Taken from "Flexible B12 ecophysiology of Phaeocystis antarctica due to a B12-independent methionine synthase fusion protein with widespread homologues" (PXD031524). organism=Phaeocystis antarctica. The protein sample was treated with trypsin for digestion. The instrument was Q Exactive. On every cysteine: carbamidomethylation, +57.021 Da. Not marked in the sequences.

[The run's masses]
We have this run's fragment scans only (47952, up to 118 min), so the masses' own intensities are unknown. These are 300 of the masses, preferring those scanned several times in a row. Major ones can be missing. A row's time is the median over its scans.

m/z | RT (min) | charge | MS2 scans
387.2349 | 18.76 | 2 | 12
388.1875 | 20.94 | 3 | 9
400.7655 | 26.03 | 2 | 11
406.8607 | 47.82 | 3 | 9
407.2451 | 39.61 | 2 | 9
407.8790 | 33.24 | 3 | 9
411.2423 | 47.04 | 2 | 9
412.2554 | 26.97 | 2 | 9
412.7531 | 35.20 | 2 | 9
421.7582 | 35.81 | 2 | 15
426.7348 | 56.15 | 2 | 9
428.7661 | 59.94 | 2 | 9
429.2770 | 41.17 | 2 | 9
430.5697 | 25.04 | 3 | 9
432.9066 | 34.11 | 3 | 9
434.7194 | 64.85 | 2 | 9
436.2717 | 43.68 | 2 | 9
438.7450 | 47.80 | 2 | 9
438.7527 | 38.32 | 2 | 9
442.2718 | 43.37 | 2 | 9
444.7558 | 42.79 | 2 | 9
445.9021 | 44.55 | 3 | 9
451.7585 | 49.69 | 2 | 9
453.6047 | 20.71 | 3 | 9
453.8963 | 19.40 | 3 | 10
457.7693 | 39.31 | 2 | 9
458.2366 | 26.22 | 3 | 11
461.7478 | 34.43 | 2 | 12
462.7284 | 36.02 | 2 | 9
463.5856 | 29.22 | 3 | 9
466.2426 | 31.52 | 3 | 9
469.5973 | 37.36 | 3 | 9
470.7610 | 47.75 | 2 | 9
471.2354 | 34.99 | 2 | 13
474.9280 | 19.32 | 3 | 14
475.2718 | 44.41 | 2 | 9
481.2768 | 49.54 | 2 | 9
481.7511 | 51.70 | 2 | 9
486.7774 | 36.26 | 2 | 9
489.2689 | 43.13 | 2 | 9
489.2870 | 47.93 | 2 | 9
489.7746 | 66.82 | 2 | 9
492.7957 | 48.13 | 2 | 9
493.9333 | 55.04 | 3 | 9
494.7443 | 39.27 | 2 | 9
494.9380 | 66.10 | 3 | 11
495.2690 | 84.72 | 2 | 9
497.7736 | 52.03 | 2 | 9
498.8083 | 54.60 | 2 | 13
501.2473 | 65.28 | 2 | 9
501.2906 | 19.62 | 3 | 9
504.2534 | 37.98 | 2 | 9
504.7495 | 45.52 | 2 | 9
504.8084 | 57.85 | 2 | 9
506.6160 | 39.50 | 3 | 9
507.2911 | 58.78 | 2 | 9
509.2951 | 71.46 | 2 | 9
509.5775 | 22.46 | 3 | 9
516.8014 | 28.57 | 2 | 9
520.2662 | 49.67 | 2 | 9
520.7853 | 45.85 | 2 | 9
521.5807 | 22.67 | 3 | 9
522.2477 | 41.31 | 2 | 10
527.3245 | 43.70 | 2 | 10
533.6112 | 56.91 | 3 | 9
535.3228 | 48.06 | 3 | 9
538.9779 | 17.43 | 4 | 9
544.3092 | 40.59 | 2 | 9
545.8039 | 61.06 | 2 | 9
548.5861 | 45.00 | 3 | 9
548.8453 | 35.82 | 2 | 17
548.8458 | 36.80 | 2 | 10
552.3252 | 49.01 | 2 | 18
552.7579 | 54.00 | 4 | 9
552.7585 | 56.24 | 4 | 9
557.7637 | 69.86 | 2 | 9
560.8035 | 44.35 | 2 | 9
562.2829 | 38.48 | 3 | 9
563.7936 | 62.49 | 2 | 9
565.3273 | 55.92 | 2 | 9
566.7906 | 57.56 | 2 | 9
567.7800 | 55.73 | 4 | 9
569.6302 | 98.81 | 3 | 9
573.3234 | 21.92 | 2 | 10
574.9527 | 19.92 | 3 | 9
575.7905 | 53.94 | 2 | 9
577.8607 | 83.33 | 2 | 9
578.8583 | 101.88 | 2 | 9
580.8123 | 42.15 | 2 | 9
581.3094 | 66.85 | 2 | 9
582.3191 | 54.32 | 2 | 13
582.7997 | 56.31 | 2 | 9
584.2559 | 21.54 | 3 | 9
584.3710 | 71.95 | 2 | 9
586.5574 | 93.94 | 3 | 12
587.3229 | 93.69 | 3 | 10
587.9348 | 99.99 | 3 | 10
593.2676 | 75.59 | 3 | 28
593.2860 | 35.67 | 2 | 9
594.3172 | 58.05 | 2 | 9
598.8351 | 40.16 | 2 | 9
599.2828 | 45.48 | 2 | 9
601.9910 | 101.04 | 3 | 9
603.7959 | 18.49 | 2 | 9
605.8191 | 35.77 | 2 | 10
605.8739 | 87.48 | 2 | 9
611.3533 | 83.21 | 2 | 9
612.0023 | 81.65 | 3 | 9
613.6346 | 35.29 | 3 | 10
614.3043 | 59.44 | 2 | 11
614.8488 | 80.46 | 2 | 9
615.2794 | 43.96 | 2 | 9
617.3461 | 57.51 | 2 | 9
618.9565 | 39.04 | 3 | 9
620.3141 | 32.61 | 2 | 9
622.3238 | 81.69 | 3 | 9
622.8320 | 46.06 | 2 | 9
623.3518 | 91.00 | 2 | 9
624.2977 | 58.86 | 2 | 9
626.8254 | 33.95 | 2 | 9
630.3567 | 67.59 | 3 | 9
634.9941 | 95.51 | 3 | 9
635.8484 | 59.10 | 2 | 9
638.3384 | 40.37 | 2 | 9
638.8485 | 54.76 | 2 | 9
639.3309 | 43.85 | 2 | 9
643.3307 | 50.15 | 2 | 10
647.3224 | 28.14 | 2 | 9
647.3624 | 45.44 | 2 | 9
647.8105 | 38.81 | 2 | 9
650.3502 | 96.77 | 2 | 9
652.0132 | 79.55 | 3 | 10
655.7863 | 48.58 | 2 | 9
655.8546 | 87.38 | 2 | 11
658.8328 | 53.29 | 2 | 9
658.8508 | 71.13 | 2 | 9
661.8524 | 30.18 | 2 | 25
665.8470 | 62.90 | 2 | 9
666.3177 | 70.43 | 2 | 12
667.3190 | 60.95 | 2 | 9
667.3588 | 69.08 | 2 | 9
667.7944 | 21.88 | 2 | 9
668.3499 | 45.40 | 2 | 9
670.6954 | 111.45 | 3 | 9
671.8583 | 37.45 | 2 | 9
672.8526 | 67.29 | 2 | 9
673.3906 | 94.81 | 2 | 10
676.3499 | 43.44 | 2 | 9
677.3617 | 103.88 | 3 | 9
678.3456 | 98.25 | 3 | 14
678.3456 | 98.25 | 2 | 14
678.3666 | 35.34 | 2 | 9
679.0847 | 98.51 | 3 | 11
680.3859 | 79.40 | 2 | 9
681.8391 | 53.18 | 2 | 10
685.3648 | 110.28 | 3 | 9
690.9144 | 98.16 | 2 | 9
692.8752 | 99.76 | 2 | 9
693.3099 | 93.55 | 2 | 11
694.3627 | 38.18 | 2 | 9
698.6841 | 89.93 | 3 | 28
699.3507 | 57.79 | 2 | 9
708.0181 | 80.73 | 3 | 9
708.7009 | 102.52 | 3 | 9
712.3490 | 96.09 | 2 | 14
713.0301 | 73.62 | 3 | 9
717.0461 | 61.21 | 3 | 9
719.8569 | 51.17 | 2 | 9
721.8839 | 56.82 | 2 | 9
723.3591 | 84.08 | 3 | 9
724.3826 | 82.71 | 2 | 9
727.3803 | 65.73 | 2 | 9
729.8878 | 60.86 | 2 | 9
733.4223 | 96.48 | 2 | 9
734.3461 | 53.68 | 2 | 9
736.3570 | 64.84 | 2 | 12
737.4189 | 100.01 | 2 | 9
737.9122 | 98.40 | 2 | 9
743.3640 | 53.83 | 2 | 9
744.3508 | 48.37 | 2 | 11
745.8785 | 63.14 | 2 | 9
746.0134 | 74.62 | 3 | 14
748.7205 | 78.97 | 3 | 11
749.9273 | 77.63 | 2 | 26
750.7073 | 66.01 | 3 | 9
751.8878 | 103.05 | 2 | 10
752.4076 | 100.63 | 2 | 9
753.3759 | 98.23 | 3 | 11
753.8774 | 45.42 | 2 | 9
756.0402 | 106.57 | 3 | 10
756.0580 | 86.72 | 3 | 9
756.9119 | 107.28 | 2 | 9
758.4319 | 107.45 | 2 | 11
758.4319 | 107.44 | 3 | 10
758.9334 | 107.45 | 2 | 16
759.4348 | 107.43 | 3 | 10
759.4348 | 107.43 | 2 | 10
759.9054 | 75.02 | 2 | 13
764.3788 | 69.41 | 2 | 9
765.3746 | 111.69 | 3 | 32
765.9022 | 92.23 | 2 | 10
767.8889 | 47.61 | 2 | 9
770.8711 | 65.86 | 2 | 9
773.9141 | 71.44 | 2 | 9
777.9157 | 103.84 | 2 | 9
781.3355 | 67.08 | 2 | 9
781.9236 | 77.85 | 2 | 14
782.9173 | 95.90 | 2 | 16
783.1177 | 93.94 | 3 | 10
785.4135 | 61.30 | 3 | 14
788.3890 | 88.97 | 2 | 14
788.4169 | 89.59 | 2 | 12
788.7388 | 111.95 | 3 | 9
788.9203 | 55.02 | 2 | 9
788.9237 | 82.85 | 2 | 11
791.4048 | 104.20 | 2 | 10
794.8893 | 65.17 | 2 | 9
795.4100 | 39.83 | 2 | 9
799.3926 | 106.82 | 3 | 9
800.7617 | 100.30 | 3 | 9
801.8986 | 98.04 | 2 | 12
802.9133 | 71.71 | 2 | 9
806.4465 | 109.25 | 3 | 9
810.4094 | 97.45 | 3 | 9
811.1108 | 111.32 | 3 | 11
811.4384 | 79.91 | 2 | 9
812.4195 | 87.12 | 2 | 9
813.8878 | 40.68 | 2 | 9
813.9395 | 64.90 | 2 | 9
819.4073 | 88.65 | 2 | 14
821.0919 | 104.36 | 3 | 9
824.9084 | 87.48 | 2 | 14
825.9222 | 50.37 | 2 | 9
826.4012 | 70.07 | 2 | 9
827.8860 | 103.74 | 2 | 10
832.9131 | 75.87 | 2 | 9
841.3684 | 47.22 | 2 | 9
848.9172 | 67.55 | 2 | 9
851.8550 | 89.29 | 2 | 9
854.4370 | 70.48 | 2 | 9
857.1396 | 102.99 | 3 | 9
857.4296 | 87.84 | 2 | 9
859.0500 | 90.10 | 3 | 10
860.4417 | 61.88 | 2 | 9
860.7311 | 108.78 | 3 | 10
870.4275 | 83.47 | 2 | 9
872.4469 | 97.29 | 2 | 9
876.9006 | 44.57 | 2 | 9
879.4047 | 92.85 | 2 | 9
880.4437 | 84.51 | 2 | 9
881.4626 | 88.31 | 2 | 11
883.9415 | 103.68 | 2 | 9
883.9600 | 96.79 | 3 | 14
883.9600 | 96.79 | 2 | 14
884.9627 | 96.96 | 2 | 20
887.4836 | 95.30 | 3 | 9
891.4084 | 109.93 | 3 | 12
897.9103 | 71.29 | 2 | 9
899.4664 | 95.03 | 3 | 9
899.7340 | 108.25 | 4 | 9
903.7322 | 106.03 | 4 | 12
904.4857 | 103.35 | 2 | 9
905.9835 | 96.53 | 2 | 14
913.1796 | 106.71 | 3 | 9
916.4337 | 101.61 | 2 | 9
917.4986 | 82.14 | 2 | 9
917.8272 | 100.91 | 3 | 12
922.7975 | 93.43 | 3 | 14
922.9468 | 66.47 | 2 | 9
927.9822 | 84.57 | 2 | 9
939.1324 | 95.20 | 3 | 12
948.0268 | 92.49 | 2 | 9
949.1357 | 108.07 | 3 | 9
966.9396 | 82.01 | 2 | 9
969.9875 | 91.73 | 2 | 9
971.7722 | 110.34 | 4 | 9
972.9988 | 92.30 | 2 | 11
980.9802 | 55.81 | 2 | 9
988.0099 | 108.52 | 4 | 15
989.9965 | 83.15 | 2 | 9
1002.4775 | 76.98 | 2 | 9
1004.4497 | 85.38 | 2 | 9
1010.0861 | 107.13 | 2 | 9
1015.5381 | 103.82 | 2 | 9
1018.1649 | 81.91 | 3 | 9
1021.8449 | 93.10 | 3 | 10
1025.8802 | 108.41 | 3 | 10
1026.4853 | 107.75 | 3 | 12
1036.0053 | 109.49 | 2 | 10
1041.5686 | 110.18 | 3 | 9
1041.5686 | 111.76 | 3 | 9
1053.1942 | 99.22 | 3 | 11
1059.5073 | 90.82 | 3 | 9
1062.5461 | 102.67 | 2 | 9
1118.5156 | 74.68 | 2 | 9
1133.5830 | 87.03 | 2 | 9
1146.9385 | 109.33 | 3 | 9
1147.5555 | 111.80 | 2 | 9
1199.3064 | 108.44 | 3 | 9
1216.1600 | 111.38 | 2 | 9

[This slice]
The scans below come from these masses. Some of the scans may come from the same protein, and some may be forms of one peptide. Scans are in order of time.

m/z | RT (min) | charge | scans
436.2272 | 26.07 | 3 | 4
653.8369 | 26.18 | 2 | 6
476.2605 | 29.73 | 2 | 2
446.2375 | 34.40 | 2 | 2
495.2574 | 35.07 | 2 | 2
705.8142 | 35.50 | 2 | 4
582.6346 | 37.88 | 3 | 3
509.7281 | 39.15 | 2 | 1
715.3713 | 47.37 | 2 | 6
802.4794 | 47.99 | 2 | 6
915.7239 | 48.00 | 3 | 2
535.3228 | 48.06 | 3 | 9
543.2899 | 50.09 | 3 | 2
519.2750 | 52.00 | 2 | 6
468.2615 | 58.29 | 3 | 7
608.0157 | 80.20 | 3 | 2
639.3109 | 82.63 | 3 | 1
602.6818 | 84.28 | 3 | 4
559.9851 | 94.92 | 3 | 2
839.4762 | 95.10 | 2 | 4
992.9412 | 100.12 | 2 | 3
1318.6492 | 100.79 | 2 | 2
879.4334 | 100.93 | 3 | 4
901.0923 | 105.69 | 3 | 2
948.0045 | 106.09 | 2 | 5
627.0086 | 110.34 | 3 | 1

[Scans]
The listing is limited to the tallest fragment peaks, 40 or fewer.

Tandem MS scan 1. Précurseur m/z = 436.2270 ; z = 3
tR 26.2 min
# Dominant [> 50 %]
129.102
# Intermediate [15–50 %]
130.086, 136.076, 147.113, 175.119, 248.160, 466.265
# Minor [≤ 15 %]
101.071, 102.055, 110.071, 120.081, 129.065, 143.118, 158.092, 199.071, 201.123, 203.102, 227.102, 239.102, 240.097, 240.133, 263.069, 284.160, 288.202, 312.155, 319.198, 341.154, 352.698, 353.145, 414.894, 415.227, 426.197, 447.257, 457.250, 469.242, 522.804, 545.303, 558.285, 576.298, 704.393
Ion assignments: 147.113 is y1 +K; 248.160 is y2 +T; 319.198 is y3 +A; 447.257 is y4 +Q; 576.298 is y5 +E; 704.393 is y6 +K; 352.698 is y6²⁺; 466.265 is y9²⁺ +GGL; 522.804 is y10²⁺ +L; 263.069 is b2 +M(+15.99)D; 129.102 is y1-H2O; 130.086 is y1-NH3; 558.285 is y5-H2O; 199.071 is b2-CH4SO; 312.155 is b3-CH4SO; 426.197 is b5-CH4SO; 414.894 is precursor-CH4SO³⁺; 101.071 is immonium Q; 102.055 is immonium E
Putative IDs: {"M(+15.99)DLGGLKEQATK": "99%"}

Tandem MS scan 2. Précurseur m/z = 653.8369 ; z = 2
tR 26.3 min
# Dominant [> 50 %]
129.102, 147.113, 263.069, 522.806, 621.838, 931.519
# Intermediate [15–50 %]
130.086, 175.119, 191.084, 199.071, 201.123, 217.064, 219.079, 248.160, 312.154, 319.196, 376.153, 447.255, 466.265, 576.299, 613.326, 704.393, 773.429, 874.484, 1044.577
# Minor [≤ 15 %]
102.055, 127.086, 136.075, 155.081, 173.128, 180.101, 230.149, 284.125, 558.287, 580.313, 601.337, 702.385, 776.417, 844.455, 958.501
The same neutral mass as scan 1, in a different charge state and at about the same time. The peaks in common include scan 1's y1, y2, y3, y4, y5, y6, y9²⁺ and y10²⁺.
Ion assignments: 147.113 is y1 +K; 248.160 is y2 +T; 319.196 is y3 +A; 447.255 is y4 +Q; 576.299 is y5 +E; 704.393 is y6 +K; 931.519 is y9 +GGL; 466.265 is y9²⁺; 522.806 is y10²⁺ +L; 580.313 is y11²⁺ +D; 263.069 is b2 +M(+15.99)D; 376.153 is b3 +L; 129.102 is y1-H2O; 130.086 is y1-NH3; 230.149 is y2-H2O; 558.287 is y5-H2O; 199.071 is b2-CH4SO; 312.154 is b3-CH4SO; 621.838 is precursor-CH4SO²⁺; 102.055 is immonium E
Putative IDs: {"M(+15.99)DLGGLKEQATK": "99%"}

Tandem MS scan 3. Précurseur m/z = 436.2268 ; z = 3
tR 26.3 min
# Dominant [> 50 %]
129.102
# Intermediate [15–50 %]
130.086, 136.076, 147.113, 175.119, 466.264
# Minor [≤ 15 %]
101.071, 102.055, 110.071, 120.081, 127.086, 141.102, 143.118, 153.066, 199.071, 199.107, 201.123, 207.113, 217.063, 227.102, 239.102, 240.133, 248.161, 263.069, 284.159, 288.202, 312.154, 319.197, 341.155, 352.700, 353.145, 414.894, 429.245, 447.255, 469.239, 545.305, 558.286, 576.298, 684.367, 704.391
Same precursor as scan 1 and at about the same time. Shared peaks include that scan's y1, y2, y3, y4, y5, y6, y6²⁺ and y9²⁺.
Ion assignments: 147.113 is y1 +K; 248.161 is y2 +T; 319.197 is y3 +A; 447.255 is y4 +Q; 576.298 is y5 +E; 704.391 is y6 +K; 352.700 is y6²⁺; 466.264 is y9²⁺ +GGL; 263.069 is b2 +M(+15.99)D; 129.102 is y1-H2O; 130.086 is y1-NH3; 429.245 is y4-H2O; 558.286 is y5-H2O; 199.071 is b2-CH4SO; 312.154 is b3-CH4SO; 414.894 is precursor-CH4SO³⁺; 101.071 is immonium Q; 102.055 is immonium E
Putative IDs: {"M(+15.99)DLGGLKEQATK": "99%"}

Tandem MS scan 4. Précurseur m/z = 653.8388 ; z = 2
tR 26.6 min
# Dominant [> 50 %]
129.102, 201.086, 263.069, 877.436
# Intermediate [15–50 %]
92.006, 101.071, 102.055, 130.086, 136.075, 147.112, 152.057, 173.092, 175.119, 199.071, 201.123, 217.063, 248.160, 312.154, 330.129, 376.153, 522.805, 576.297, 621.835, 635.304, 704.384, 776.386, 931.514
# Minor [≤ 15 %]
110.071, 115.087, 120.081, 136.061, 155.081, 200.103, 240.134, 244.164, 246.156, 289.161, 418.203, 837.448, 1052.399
The same precursor as scan 2 and at about the same time. Recurring here: scan 2's b2, b3, y1, y2, y5, y9 and y10²⁺.
Ion assignments: 147.112 is y1 +K; 248.160 is y2 +T; 576.297 is y5 +EQA; 931.514 is y9; 522.805 is y10²⁺ +L; 263.069 is b2 +M(+15.99)D; 376.153 is b3 +L; 129.102 is y1-H2O; 130.086 is y1-NH3; 199.071 is b2-CH4SO; 312.154 is b3-CH4SO; 621.835 is precursor-CH4SO²⁺; 101.071 is immonium Q; 102.055 is immonium E
Putative IDs: {"M(+15.99)DLGGLKEQATK": "99%"}

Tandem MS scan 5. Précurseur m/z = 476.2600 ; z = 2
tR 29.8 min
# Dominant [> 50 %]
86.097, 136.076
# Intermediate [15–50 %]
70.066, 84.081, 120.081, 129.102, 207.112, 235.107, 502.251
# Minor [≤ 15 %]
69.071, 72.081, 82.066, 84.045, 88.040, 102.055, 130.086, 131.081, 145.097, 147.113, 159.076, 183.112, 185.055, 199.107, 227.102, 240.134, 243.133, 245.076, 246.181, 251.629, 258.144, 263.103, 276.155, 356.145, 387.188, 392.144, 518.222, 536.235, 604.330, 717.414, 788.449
Ion assignments: 147.113 is y1 +K; 246.181 is y2 +V; 604.330 is y6; 717.414 is y7 +I; 788.449 is y8 +A; 235.107 is b2 +YA; 129.102 is y1-H2O; 130.086 is y1-NH3; 207.112 is a2; 131.081 is GT-CO internal; 159.076 is GT internal; 240.134 is GTV-H2O internal; 243.133 is IE internal; 258.144 is GTV internal; 72.081 is immonium V; 84.045 is immonium E-H2O; 84.081 is immonium K-NH3; 86.097 is immonium L/I; 102.055 is immonium E; 136.076 is immonium Y
Putative IDs: {"YAIEAGTVK": "99%"}

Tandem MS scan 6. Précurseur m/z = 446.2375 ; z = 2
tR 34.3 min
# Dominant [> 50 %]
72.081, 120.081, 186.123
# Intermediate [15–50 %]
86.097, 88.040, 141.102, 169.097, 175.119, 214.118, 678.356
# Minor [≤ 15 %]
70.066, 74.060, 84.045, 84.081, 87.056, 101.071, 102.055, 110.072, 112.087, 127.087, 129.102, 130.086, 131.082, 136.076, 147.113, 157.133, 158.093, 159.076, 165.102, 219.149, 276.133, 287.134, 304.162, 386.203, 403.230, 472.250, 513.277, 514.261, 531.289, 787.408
Ion assignments: 175.119 is y1 +R; 304.162 is y2 +E; 403.230 is y3 +V; 531.289 is y4 +Q; 678.356 is y5 +F; 214.118 is b2 +NV; 158.093 is y1-NH3; 287.134 is y2-NH3; 386.203 is y3-NH3; 513.277 is y4-H2O; 514.261 is y4-NH3; 87.056 is a1; 186.123 is a2; 276.133 is FQ internal; 72.081 is immonium V; 84.045 is immonium E-H2O; 101.071 is immonium Q; 102.055 is immonium E; 112.087 is immonium R-NH3; 120.081 is immonium F
Putative IDs: {"NVFQVER": "99%"}

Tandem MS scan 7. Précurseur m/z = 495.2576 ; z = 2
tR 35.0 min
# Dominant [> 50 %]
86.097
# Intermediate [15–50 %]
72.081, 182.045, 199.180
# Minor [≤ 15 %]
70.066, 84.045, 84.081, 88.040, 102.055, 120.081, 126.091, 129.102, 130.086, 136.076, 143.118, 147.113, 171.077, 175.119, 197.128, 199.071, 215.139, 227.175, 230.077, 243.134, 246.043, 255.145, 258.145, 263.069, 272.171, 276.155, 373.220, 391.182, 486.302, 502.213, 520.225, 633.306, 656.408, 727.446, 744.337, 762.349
Ion assignments: 175.119 is y1 +R; 272.171 is y2 +P; 373.220 is y3 +T; 486.302 is y4 +L; 656.408 is y6 +GL; 727.446 is y7 +A; 263.069 is b2 +DM(+15.99); 255.145 is y2-NH3; 199.071 is b2-CH4SO; 88.040 is a1; 197.128 is LT-H2O internal; 199.180 is LL-CO internal; 215.139 is LT internal; 227.175 is LL internal; 70.066 is immonium P; 86.097 is immonium L/I
Putative IDs: {"DM(+15.99)AGLLTPR": "99%"}

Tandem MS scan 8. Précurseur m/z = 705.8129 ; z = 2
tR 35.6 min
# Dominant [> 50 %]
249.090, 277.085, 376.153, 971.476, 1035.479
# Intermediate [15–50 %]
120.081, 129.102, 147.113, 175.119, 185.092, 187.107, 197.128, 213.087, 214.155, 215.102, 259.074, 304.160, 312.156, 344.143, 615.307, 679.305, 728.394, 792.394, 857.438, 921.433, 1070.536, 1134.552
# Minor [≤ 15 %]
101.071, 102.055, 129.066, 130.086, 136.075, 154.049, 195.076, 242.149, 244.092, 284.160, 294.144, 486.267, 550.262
Ion assignments: 175.119 is y1 +R; 304.160 is y2 +E; 550.262 is y4 +M(+15.99)V; 679.305 is y5 +E; 792.394 is y6 +I; 921.433 is y7 +E; 1035.479 is y8 +N; 1134.552 is y9 +V; 277.085 is b2 +M(+15.99)E; 376.153 is b3 +V; 486.267 is y4-CH4SO; 615.307 is y5-CH4SO; 728.394 is y6-CH4SO; 857.438 is y7-CH4SO; 971.476 is y8-CH4SO; 213.087 is b2-CH4SO; 259.074 is b2-H2O; 312.156 is b3-CH4SO; 249.090 is a2; 244.092 is NE internal; 102.055 is immonium E
Putative IDs: {"M(+15.99)EVNEIEM(+15.99)VER": "99%"}

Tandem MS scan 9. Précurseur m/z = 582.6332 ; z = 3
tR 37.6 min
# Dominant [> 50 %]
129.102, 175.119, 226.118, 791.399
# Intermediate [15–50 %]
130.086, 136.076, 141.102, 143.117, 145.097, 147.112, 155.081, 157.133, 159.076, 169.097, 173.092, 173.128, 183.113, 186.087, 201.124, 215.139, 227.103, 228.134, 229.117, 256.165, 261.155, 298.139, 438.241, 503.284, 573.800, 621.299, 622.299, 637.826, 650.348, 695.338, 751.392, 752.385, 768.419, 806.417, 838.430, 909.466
Ion assignments: 147.112 is y1 +K; 261.155 is y2 +N; 438.241 is y7²⁺; 637.826 is y11²⁺; 695.338 is y12²⁺ +D; 173.092 is b2 +AT; 129.102 is y1-H2O; 130.086 is y1-NH3; 155.081 is b2-H2O; 226.118 is b3-H2O; 145.097 is a2
Putative IDs: {"ATALDNGLDTRPIM(+15.99)NK": "90%"}

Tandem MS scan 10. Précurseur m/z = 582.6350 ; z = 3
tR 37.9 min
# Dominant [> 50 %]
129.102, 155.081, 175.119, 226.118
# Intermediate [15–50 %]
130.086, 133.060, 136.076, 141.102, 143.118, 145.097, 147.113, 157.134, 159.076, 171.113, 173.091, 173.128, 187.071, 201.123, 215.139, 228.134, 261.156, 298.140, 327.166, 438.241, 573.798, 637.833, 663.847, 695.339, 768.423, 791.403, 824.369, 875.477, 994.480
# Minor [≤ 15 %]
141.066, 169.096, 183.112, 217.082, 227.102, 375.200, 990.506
Same precursor as scan 9 and at about the same time. Shared peaks include that scan's b2, y1, y2, y7²⁺, y11²⁺ and y12²⁺.
Ion assignments: 147.113 is y1 +K; 261.156 is y2 +N; 875.477 is y7; 438.241 is y7²⁺; 990.506 is y8 +D; 637.833 is y11²⁺ +NGL; 695.339 is y12²⁺ +D; 173.091 is b2 +AT; 129.102 is y1-H2O; 130.086 is y1-NH3; 155.081 is b2-H2O; 226.118 is b3-H2O; 145.097 is a2
Putative IDs: {"ATALDNGLDTRPIM(+15.99)NK": "90%"}

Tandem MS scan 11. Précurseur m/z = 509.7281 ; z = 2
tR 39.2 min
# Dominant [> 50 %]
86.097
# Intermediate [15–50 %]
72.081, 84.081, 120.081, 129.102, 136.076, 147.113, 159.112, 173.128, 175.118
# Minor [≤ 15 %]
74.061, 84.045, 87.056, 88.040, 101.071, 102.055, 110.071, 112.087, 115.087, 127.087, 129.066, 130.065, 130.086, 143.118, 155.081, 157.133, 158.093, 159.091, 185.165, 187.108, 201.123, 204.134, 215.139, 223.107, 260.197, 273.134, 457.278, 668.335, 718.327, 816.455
Ion assignments: 175.118 is y1 +R; 718.327 is y6; 158.093 is y1-NH3; 87.056 is a1; 273.134 is a2; 84.045 is immonium E-H2O; 102.055 is immonium E; 112.087 is immonium R-NH3; 159.091 is immonium W
Putative IDs: {"NWNGEGWR": "90%"}

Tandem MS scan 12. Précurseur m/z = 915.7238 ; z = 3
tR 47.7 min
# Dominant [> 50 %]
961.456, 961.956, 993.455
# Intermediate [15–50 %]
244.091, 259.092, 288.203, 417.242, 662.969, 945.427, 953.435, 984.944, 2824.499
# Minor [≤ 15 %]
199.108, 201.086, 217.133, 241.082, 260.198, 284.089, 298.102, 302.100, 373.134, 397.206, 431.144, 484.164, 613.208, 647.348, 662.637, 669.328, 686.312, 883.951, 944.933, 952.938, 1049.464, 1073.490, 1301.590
Ion assignments: 288.203 is y2 +IR; 417.242 is y3 +E; 669.328 is y5 +HD; 944.933 is y15²⁺; 993.455 is y16²⁺ +P; 244.091 is b3 +ADG; 373.134 is b4 +E; 961.456 is y16-CH4SO²⁺; 984.944 is y16-NH3²⁺; 1049.464 is y17-NH3²⁺; 484.164 is b5-H2O; 613.208 is b6-H2O; 686.312 is PPFTQD internal; 945.427 is y15²⁺+i; 961.956 is y16-CH4SO²⁺+i
Putative IDs: {"ADGEEEEPPFTQDEVQQM(+15.99)HDEIR": "90%"}

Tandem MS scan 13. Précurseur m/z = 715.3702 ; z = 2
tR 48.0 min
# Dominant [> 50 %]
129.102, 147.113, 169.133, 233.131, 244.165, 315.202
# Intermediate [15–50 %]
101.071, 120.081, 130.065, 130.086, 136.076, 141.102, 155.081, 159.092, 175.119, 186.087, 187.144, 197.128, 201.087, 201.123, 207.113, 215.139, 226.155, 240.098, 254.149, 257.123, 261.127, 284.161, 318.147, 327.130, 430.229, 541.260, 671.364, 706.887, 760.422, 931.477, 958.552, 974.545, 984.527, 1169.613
Ion assignments: 147.113 is y1 +K; 315.202 is y3 +PA; 430.229 is y4 +D; 671.364 is y6 +LQ; 984.527 is y9 +AEL; 1169.613 is y11 +GQ; 261.127 is b2 +M(+15.99)I; 318.147 is b3 +G; 129.102 is y1-H2O; 130.086 is y1-NH3; 201.123 is y2-NH3; 541.260 is y5-NH3; 197.128 is b2-CH4SO; 254.149 is b3-CH4SO; 233.131 is a2; 257.123 is GQA internal; 101.071 is immonium Q
Putative IDs: {"M(+15.99)IGQAELLQDPAK": "98%"}

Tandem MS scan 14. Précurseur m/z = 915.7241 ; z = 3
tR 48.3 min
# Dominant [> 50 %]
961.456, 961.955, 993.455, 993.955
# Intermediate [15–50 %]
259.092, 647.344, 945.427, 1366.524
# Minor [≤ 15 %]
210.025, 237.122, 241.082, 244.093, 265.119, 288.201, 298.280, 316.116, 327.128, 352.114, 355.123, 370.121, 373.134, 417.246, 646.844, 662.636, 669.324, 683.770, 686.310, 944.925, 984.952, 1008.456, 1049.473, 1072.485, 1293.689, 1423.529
The same precursor as scan 12. Recurring here: scan 12's b3, b4, y2, y3, y5, y15²⁺ and y16²⁺.
Ion assignments: 288.201 is y2 +IR; 417.246 is y3 +E; 669.324 is y5 +HD; 1072.485 is y8 +QQM(+15.99); 944.925 is y15²⁺; 993.455 is y16²⁺ +P; 244.093 is b3 +ADG; 373.134 is b4 +E; 961.456 is y16-CH4SO²⁺; 984.952 is y16-NH3²⁺; 1049.473 is y17-NH3²⁺; 355.123 is b4-H2O; 316.116 is GEE internal; 686.310 is PPFTQD internal; 961.955 is y16-CH4SO²⁺+i; 993.955 is y16²⁺+i
Putative IDs: {"ADGEEEEPPFTQDEVQQM(+15.99)HDEIR": "90%"}

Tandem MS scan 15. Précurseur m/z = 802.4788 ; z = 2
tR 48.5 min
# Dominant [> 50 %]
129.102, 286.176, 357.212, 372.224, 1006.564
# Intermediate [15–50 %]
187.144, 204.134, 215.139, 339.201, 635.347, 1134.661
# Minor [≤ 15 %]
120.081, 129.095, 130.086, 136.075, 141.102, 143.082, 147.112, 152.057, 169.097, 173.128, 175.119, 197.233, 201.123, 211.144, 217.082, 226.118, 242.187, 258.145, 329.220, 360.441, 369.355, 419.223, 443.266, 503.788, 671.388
Ion assignments: 147.112 is y1 +K; 204.134 is y2 +G; 372.224 is y4 +PA; 443.266 is y5 +A; 1006.564 is y11; 503.788 is y11²⁺; 1134.661 is y12 +K; 215.139 is b2 +TI; 286.176 is b3 +A; 357.212 is b4 +A; 129.102 is y1-H2O; 130.086 is y1-NH3; 258.145 is y3-NH3; 339.201 is b4-H2O; 187.144 is a2; 329.220 is a4; 141.102 is AP-CO internal; 143.082 is AA internal; 169.097 is AP internal; 211.144 is PL internal; 226.118 is PAG internal; 242.187 is IK internal
Putative IDs: {"TIAAIKPPLANAAPAGK": "99%"}

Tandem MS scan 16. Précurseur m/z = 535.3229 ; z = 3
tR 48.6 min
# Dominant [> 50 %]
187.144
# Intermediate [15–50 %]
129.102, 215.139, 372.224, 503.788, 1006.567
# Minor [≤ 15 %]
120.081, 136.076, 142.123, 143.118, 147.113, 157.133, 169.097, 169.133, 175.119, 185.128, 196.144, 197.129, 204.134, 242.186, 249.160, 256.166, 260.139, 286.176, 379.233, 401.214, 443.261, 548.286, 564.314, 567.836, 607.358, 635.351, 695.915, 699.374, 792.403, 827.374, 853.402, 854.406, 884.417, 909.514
Same neutral mass as scan 15, in a different charge state and at about the same time. The peaks in common include that scan's b2, b3, y1, y2, y4, y5, y11 and y11²⁺.
Ion assignments: 147.113 is y1 +K; 204.134 is y2 +G; 372.224 is y4 +PA; 443.261 is y5 +A; 699.374 is y8 +ANA; 909.514 is y10 +PL; 1006.567 is y11 +P; 503.788 is y11²⁺; 567.836 is y12²⁺ +K; 215.139 is b2 +TI; 286.176 is b3 +A; 129.102 is y1-H2O; 197.129 is b2-H2O; 187.144 is a2; 157.133 is IA-CO internal; 169.097 is AP internal; 185.128 is IA internal; 242.186 is IK internal; 256.166 is IAA internal; 379.233 is PPLA internal; 564.314 is PPLANA internal
Putative IDs: {"TIAAIKPPLANAAPAGK": "99%"}

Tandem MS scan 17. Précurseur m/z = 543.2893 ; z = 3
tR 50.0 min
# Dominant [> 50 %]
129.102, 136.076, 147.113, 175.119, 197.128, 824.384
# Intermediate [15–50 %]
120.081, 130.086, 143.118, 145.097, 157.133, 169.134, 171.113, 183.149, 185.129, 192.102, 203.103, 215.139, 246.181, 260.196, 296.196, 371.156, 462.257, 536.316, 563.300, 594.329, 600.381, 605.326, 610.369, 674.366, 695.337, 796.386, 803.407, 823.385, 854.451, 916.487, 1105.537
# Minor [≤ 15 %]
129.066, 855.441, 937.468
Ion assignments: 147.113 is y1 +K; 246.181 is y2 +V; 462.257 is y4 +TD; 1105.537 is y11; 129.066 is b2 +AG; 129.102 is y1-H2O; 130.086 is y1-NH3
Putative IDs: {"AGVPVVPGTDSSVTDVK": "90%"}

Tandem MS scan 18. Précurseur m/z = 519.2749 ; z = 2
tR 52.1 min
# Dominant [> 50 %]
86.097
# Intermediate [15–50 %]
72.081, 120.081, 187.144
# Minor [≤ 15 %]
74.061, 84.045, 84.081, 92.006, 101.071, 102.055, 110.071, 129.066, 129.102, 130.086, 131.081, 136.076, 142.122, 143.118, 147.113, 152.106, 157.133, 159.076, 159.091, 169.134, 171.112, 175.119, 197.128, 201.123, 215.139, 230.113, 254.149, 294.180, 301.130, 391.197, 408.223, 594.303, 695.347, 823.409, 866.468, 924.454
Ion assignments: 147.113 is y1 +K; 294.180 is y2 +F; 408.223 is y3 +N; 594.303 is y4 +W; 695.347 is y5 +T; 823.409 is y7 +GA; 924.454 is y8 +T; 215.139 is b2 +IT; 129.102 is y1-H2O; 130.086 is y1-NH3; 391.197 is y3-NH3; 197.128 is b2-H2O; 254.149 is b3-H2O; 187.144 is a2; 101.071 is GA-CO internal; 129.066 is GA internal; 131.081 is TG-CO internal; 159.076 is TG internal; 230.113 is TGA internal; 301.130 is WN internal; 74.061 is immonium T; 84.081 is immonium K-NH3; 86.097 is immonium L/I; 120.081 is immonium F; 159.091 is immonium W
Putative IDs: {"ITGATWNFK": "99%"}

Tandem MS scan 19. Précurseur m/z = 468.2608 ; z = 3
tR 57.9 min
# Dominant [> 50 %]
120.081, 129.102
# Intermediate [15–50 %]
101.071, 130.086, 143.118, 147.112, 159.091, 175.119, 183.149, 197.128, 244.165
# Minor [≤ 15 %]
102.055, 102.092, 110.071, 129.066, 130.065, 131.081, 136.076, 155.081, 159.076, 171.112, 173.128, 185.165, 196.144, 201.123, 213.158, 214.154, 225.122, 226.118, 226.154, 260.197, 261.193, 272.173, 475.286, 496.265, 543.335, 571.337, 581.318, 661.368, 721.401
Ion assignments: 147.112 is y1 +K; 260.197 is y2 +I; 475.286 is y4 +SQ; 661.368 is y5 +W; 496.265 is y8²⁺ +SDK; 581.318 is y10²⁺ +GL; 129.102 is y1-H2O; 130.086 is y1-NH3; 225.122 is b2-NH3; 101.071 is a1; 214.154 is a2; 159.091 is immonium W
Putative IDs: {"QLGLSDKWSQIK": "99%"}

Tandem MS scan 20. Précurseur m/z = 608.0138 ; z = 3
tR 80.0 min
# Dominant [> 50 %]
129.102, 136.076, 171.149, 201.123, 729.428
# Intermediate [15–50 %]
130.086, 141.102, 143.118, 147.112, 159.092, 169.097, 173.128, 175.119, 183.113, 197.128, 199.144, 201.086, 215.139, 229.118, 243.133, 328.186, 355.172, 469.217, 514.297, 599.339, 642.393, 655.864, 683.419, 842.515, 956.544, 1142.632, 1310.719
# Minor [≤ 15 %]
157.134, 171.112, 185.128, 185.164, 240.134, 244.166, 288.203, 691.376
Ion assignments: none made
Putative IDs: no peptide assigned

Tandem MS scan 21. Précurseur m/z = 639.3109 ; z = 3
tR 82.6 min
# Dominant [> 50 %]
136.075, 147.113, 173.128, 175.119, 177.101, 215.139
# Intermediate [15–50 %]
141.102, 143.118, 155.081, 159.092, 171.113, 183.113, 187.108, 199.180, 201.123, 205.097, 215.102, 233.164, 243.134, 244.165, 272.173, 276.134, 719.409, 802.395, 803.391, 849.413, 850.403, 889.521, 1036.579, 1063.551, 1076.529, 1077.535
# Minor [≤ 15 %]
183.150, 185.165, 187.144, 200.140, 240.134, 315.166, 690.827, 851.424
Ion assignments: 147.113 is y1 +K; 690.827 is y13²⁺; 205.097 is b2 +GF; 276.134 is b3 +A; 177.101 is a2
Putative IDs: {"GFAFITFRDPADASDASK": "40%", "another sequence or form": "60%"}

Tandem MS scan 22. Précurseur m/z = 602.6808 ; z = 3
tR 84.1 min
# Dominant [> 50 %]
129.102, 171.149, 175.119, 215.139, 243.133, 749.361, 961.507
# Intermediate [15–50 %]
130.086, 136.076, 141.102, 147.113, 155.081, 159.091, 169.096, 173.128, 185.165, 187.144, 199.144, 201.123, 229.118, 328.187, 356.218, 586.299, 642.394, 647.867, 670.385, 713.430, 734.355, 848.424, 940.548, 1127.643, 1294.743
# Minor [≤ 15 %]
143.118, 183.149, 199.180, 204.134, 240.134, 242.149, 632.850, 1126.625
Ion assignments: 147.113 is y1 +K; 642.394 is y5; 713.430 is y6 +A; 647.867 is y11²⁺; 199.144 is b2 +VV; 328.187 is b3 +E; 129.102 is y1-H2O; 130.086 is y1-NH3; 171.149 is a2; 240.134 is APA internal; 159.091 is immonium W
Putative IDs: {"VVEIAPAWNLAPELRK": "99%"}

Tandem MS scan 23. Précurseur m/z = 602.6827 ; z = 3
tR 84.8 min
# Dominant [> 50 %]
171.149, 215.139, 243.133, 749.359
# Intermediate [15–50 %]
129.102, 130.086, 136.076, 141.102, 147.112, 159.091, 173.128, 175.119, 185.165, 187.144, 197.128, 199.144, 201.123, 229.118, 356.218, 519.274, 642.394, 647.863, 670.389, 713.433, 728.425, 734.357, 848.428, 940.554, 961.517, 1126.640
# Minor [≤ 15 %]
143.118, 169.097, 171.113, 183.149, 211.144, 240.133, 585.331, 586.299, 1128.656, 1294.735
The same precursor as scan 22. Recurring here: scan 22's b2, y1, y5, y6 and y11²⁺.
Ion assignments: 147.112 is y1 +K; 642.394 is y5; 713.433 is y6 +A; 940.554 is y8 +NL; 1126.640 is y9 +W; 1294.735 is y11 +PA; 647.863 is y11²⁺; 199.144 is b2 +VV; 129.102 is y1-H2O; 130.086 is y1-NH3; 171.149 is a2; 240.133 is APA internal; 159.091 is immonium W
Putative IDs: {"VVEIAPAWNLAPELRK": "90%"}

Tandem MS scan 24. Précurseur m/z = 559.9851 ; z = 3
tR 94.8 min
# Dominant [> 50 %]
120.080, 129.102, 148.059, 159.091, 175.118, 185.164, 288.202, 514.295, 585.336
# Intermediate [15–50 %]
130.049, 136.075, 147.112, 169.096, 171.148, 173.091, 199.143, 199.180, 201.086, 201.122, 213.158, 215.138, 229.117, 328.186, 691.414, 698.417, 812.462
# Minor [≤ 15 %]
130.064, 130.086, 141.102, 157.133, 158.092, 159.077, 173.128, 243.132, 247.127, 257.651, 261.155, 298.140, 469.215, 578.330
Against scan 22, the neutral mass is about 128.09 Da lighter. The peaks in common include scan 22's b2 and b3. Moved by the same mass: scan 22's y5 to 514.295 (y4 here), y6 to 585.336 (y5 here).
Ion assignments: 175.118 is y1 +R; 288.202 is y2 +L; 514.295 is y4 +PE; 257.651 is y4²⁺; 585.336 is y5 +A; 698.417 is y6 +L; 812.462 is y7 +N; 199.143 is b2 +VV; 328.186 is b3 +E; 158.092 is y1-NH3; 171.148 is a2; 141.102 is AP-CO internal; 169.096 is AP internal; 201.122 is VE-CO internal; 215.138 is EI-CO internal; 229.117 is VE internal; 243.132 is EI internal; 298.140 is APE internal; 469.215 is PAWN internal; 159.091 is immonium W
Putative IDs: {"VVEIAPAWNLAPELR": "99%"}

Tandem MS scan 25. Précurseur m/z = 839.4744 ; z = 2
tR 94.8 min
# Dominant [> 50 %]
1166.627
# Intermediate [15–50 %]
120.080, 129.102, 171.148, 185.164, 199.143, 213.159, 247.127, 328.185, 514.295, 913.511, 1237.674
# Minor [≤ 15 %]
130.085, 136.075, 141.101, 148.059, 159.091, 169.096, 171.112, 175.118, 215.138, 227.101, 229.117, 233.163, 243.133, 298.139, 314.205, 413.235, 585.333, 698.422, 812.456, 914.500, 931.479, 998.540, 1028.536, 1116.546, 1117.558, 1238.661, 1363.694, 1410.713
The same neutral mass as scan 24, in a different charge state and at about the same time. The peaks in common include scan 24's b2, b3, y1, y4, y5, y6 and y7.
Ion assignments: 175.118 is y1 +R; 514.295 is y4 +PEL; 585.333 is y5 +A; 698.422 is y6 +L; 812.456 is y7 +N; 998.540 is y8 +W; 1166.627 is y10 +PA; 1237.674 is y11 +A; 199.143 is b2 +VV; 328.185 is b3 +E; 171.148 is a2; 141.101 is AP-CO internal; 169.096 is AP internal; 215.138 is EI-CO internal; 227.101 is PE internal; 229.117 is VE internal; 243.133 is EI internal; 298.139 is APE internal; 413.235 is VEIA internal; 159.091 is immonium W
Putative IDs: {"VVEIAPAWNLAPELR": "90%"}

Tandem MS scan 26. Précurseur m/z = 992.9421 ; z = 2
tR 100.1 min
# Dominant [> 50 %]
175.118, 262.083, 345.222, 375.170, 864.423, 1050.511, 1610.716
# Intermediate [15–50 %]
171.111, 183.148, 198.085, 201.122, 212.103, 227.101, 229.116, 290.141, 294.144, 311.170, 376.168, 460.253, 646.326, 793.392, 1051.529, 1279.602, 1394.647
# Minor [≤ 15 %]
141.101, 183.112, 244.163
Ion assignments: 175.118 is y1 +R; 345.222 is y3 +GL; 460.253 is y4 +D; 646.326 is y5 +W; 793.392 is y6 +F; 864.423 is y7 +A; 1050.511 is y8 +W; 1279.602 is y10 +TQ; 1394.647 is y11 +D; 1610.716 is y13 +DT; 262.083 is b2 +M(+15.99)N; 375.170 is b3 +I; 198.085 is b2-CH4SO; 311.170 is b3-CH4SO; 171.111 is GL internal; 201.122 is ID-CO internal; 229.116 is ID internal
Putative IDs: {"M(+15.99)NIDTDTQWAFWDGLR": "99%"}

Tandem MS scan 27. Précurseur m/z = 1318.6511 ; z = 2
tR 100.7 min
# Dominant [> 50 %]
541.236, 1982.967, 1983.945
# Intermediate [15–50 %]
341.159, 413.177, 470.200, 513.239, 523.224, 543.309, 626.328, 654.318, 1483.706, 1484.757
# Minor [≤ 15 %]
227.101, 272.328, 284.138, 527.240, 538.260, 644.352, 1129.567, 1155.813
Ion assignments: 543.309 is y5; 644.352 is y6 +T; 1129.567 is y10; 1982.967 is y18; 341.159 is b3 +GPW; 470.200 is b4 +E; 541.236 is b5 +A; 654.318 is b6 +I; 523.224 is b5-H2O; 513.239 is a5; 626.328 is a6; 227.101 is PE internal; 284.138 is PW internal; 413.177 is PWE internal
Putative IDs: {"GPWEAIPTDVSPQEAWDLTPEVAK": "90%"}

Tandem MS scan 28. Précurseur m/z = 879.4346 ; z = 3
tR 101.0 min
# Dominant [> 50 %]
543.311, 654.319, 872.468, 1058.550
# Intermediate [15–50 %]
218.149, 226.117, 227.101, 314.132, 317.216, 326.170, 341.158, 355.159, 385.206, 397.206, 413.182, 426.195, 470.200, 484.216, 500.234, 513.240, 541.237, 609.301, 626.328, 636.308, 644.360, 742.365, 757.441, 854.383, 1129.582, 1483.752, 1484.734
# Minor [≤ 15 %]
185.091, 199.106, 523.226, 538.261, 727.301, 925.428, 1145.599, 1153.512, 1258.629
Same neutral mass as scan 27, in a different charge state and at about the same time. The peaks in common include that scan's b3, b4, b5, b6, y5, y6 and y10.
Ion assignments: 218.149 is y2 +AK; 317.216 is y3 +V; 543.311 is y5 +PE; 644.360 is y6 +T; 757.441 is y7 +L; 872.468 is y8 +D; 1058.550 is y9 +W; 1129.582 is y10 +A; 1258.629 is y11 +E; 1483.752 is y13 +PQ; 742.365 is y13²⁺; 341.158 is b3 +GPW; 470.200 is b4 +E; 541.237 is b5 +A; 654.319 is b6 +I; 523.226 is b5-H2O; 636.308 is b6-H2O; 513.240 is a5; 626.328 is a6; 185.091 is SP internal; 199.106 is PT internal; 226.117 is PQ internal; 227.101 is PE internal; 314.132 is PTD internal; 326.170 is PEV internal; 355.159 is PQE internal; 397.206 is PEVA internal; 413.182 is PWE internal; 426.195 is PQEA internal; 484.216 is PWEA internal; 500.234 is PTDVS internal; 727.301 is PQEAWD internal
Putative IDs: {"GPWEAIPTDVSPQEAWDLTPEVAK": "99%"}

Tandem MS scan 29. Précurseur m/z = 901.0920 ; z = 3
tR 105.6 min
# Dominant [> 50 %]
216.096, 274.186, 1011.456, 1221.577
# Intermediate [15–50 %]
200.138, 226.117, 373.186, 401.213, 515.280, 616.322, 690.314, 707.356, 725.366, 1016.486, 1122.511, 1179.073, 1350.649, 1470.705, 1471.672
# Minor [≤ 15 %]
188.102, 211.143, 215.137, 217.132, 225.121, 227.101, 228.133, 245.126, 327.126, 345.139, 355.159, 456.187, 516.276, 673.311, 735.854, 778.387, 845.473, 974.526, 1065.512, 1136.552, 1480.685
Ion assignments: 274.186 is y2 +VR; 690.314 is y5 +WDD; 1011.456 is y8 +GTY; 1221.577 is y10 +PL; 1350.649 is y11 +E; 1122.511 is y20²⁺; 1179.073 is y21²⁺ +L; 216.096 is b2 +NT; 345.139 is b3 +E; 1480.685 is b14; 327.126 is b3-H2O; 188.102 is a2; 211.143 is PL internal; 227.101 is EP internal; 228.133 is GLG internal
Putative IDs: {"NTELDTGLGLDSIEPLGTYWDDVR with a sodium ion in place of a proton (+21.982 Da); the site is not settled": "40%", "another sequence or form": "60%"}

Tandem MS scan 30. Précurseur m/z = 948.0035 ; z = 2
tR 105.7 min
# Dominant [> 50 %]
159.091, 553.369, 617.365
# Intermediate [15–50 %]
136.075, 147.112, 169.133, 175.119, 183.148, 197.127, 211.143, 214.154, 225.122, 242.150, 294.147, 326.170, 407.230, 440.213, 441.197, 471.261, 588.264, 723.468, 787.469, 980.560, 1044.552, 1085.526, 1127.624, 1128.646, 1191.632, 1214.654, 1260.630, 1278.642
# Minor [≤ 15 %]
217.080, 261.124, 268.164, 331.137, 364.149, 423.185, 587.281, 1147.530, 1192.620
Ion assignments: 147.112 is y1 +K; 294.147 is y2 +M(+15.99); 407.230 is y3 +I; 617.365 is y5 +PI; 787.469 is y7 +GL; 1191.632 is y10 +EQF; 242.150 is b2 +QL; 553.369 is y5-CH4SO; 723.468 is y7-CH4SO; 225.122 is b2-NH3; 326.170 is b3-NH3; 440.213 is b4-H2O; 441.197 is b4-NH3; 587.281 is b5-H2O; 588.264 is b5-NH3; 1147.530 is b10-H2O; 1260.630 is b11-H2O; 214.154 is a2; 183.148 is LP-CO internal; 211.143 is LP internal; 217.080 is TD internal; 261.124 is IM(+15.99) internal; 268.164 is GLP internal; 364.149 is TDF internal; 471.261 is PIIM(+15.99) internal
Putative IDs: {"QLTDFVEQFGLPIIM(+15.99)K": "90%"}

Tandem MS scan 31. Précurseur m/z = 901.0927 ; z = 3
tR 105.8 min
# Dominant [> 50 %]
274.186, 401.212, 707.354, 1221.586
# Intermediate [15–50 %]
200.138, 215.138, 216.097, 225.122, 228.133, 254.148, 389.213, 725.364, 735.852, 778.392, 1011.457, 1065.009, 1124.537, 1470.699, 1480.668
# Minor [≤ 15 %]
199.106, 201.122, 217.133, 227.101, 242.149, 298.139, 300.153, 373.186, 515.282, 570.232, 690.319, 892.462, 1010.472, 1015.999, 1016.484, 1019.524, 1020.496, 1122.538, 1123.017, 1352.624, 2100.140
Ion assignments: 274.186 is y2 +VR; 389.213 is y3 +D; 690.319 is y5 +WD; 1011.457 is y8 +GTY; 1124.537 is y9 +L; 1221.586 is y10 +P; 1065.009 is y19²⁺; 1122.538 is y20²⁺ +D; 216.097 is b2 +NT; 1480.668 is b14; 228.133 is GLG internal
Putative IDs: {"NTELDTGLGLDSIEPLGTYWDDVR with a sodium ion in place of a proton (+21.982 Da); the site is not settled": "40%", "another sequence or form": "60%"}

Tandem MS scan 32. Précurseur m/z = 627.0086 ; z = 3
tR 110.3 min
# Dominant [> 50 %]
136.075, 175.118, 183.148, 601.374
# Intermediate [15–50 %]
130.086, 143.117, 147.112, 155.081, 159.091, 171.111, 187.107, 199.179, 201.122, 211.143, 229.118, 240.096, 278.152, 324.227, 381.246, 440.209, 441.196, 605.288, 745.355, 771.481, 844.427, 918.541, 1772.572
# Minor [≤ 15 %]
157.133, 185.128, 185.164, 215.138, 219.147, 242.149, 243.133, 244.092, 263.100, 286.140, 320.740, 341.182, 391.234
Relative to scan 30, this peptide measures about 15.99 Da lighter. Recurring here: that scan's b2 and y1. Shifted by that mass: that scan's y2 to 278.152, y3 to 391.234, y5 to 601.374, y7 to 771.481.
Ion assignments: 147.112 is y1 +K; 278.152 is y2 +M; 391.234 is y3 +I; 601.374 is y5 +PI; 771.481 is y7 +GL; 918.541 is y8 +F; 242.149 is b2 +QL; 605.288 is b5 +TDF; 130.086 is y1-NH3; 440.209 is b4-H2O; 441.196 is b4-NH3; 324.227 is LPI internal; 381.246 is GLPI internal
Putative IDs: {"QLTDFVEQFGLPIIMK": "99%"}

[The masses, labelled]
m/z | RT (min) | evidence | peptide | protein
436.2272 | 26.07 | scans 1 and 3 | M(+15.99)DLGGLKEQATK | Uncharacterized protein (A0A6T7NWX1)
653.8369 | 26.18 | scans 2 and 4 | M(+15.99)DLGGLKEQATK | Uncharacterized protein (A0A6T7NWX1)
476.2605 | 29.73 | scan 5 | YAIEAGTVK | fructose-bisphosphate aldolase (A0A7S0HSB2)
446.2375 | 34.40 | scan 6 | NVFQVER | Pyruvate carboxylase (A0A7S0HFK9)
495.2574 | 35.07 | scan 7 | DM(+15.99)AGLLTPR | Pyruvate carboxylase (A0A7S0HFK9)
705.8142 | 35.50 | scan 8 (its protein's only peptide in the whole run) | M(+15.99)EVNEIEM(+15.99)VER | High light inducible protein (A0A7S0HZ80) (rests on one peptide)
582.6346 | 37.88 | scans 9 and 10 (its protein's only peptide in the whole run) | ATALDNGLDTRPIM(+15.99)NK | V-type proton ATPase subunit a (A0A7S0EJA6) (rests on one peptide)
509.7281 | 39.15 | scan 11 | NWNGEGWR | Pyruvate carboxylase (A0A7S0HFK9)
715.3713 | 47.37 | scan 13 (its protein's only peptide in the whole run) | M(+15.99)IGQAELLQDPAK | Uncharacterized protein (A0A7S0F0R2) (rests on one peptide)
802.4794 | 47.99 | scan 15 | TIAAIKPPLANAAPAGK | Pyruvate carboxylase (A0A7S0HFK9)
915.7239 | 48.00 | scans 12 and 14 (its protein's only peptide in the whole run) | ADGEEEEPPFTQDEVQQM(+15.99)HDEIR | Uncharacterized protein (A0A7S0EUP8) (rests on one peptide)
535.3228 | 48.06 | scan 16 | TIAAIKPPLANAAPAGK | Pyruvate carboxylase (A0A7S0HFK9)
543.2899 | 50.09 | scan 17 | AGVPVVPGTDSSVTDVK | Pyruvate carboxylase (A0A7S0HFK9)
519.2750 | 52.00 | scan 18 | ITGATWNFK | Pyruvate carboxylase (A0A7S0HFK9)
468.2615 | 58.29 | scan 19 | QLGLSDKWSQIK | Pyruvate carboxylase (A0A7S0HFK9)
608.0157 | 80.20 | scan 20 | unknown | -
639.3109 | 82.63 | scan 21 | GFAFITFRDPADASDASK (only a guess) | RRM domain-containing protein (A0A7S0F5R5), if the peptide is right
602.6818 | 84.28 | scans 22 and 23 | VVEIAPAWNLAPELRK | Pyruvate carboxylase (A0A7S0HFK9)
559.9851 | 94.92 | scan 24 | VVEIAPAWNLAPELR | Pyruvate carboxylase (A0A7S0HFK9)
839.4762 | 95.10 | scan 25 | VVEIAPAWNLAPELR | Pyruvate carboxylase (A0A7S0HFK9)
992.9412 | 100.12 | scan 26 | M(+15.99)NIDTDTQWAFWDGLR | fructose-bisphosphate aldolase (A0A7S0HSB2)
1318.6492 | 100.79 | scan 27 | GPWEAIPTDVSPQEAWDLTPEVAK | Uncharacterized protein (A0A6T7NWX1)
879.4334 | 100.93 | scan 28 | GPWEAIPTDVSPQEAWDLTPEVAK | Uncharacterized protein (A0A6T7NWX1)
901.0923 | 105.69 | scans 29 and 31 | NTELDTGLGLDSIEPLGTYWDDVR, carrying a sodium ion in place of a proton (+21.982 Da) at an undetermined site (only a guess) | Pyruvate carboxylase (A0A7S0HFK9), if the peptide is right
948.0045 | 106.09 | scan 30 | QLTDFVEQFGLPIIM(+15.99)K | Pyruvate carboxylase (A0A7S0HFK9)
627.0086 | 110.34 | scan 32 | QLTDFVEQFGLPIIMK | Pyruvate carboxylase (A0A7S0HFK9)

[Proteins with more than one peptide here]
- Scans 1, 2, 3, 4, 27 and 28: 2 peptides of Uncharacterized protein (PANT1444_LOCUS3159, A0A6T7NWX1). These scans cover residues 47-58 and 119-142 of its 266 residues.
- Scans 5 and 26: 2 peptides of fructose-bisphosphate aldolase (PANT1444_LOCUS12377, A0A7S0HSB2). These scans cover residues 312-336 of its 394 residues.
- Scans 6, 7, 11, 15, 16, 17, 18, 19, 22, 23, 24, 25, 30 and 32: 10 peptides of Pyruvate carboxylase (PANT1444_LOCUS3709, A0A7S0HFK9). These scans cover residues 161-193, 273-288, 488-496, 505-511, 540-564, 764-772 and 900-911 of its 1209 residues. Scans 29 and 31 may belong here too.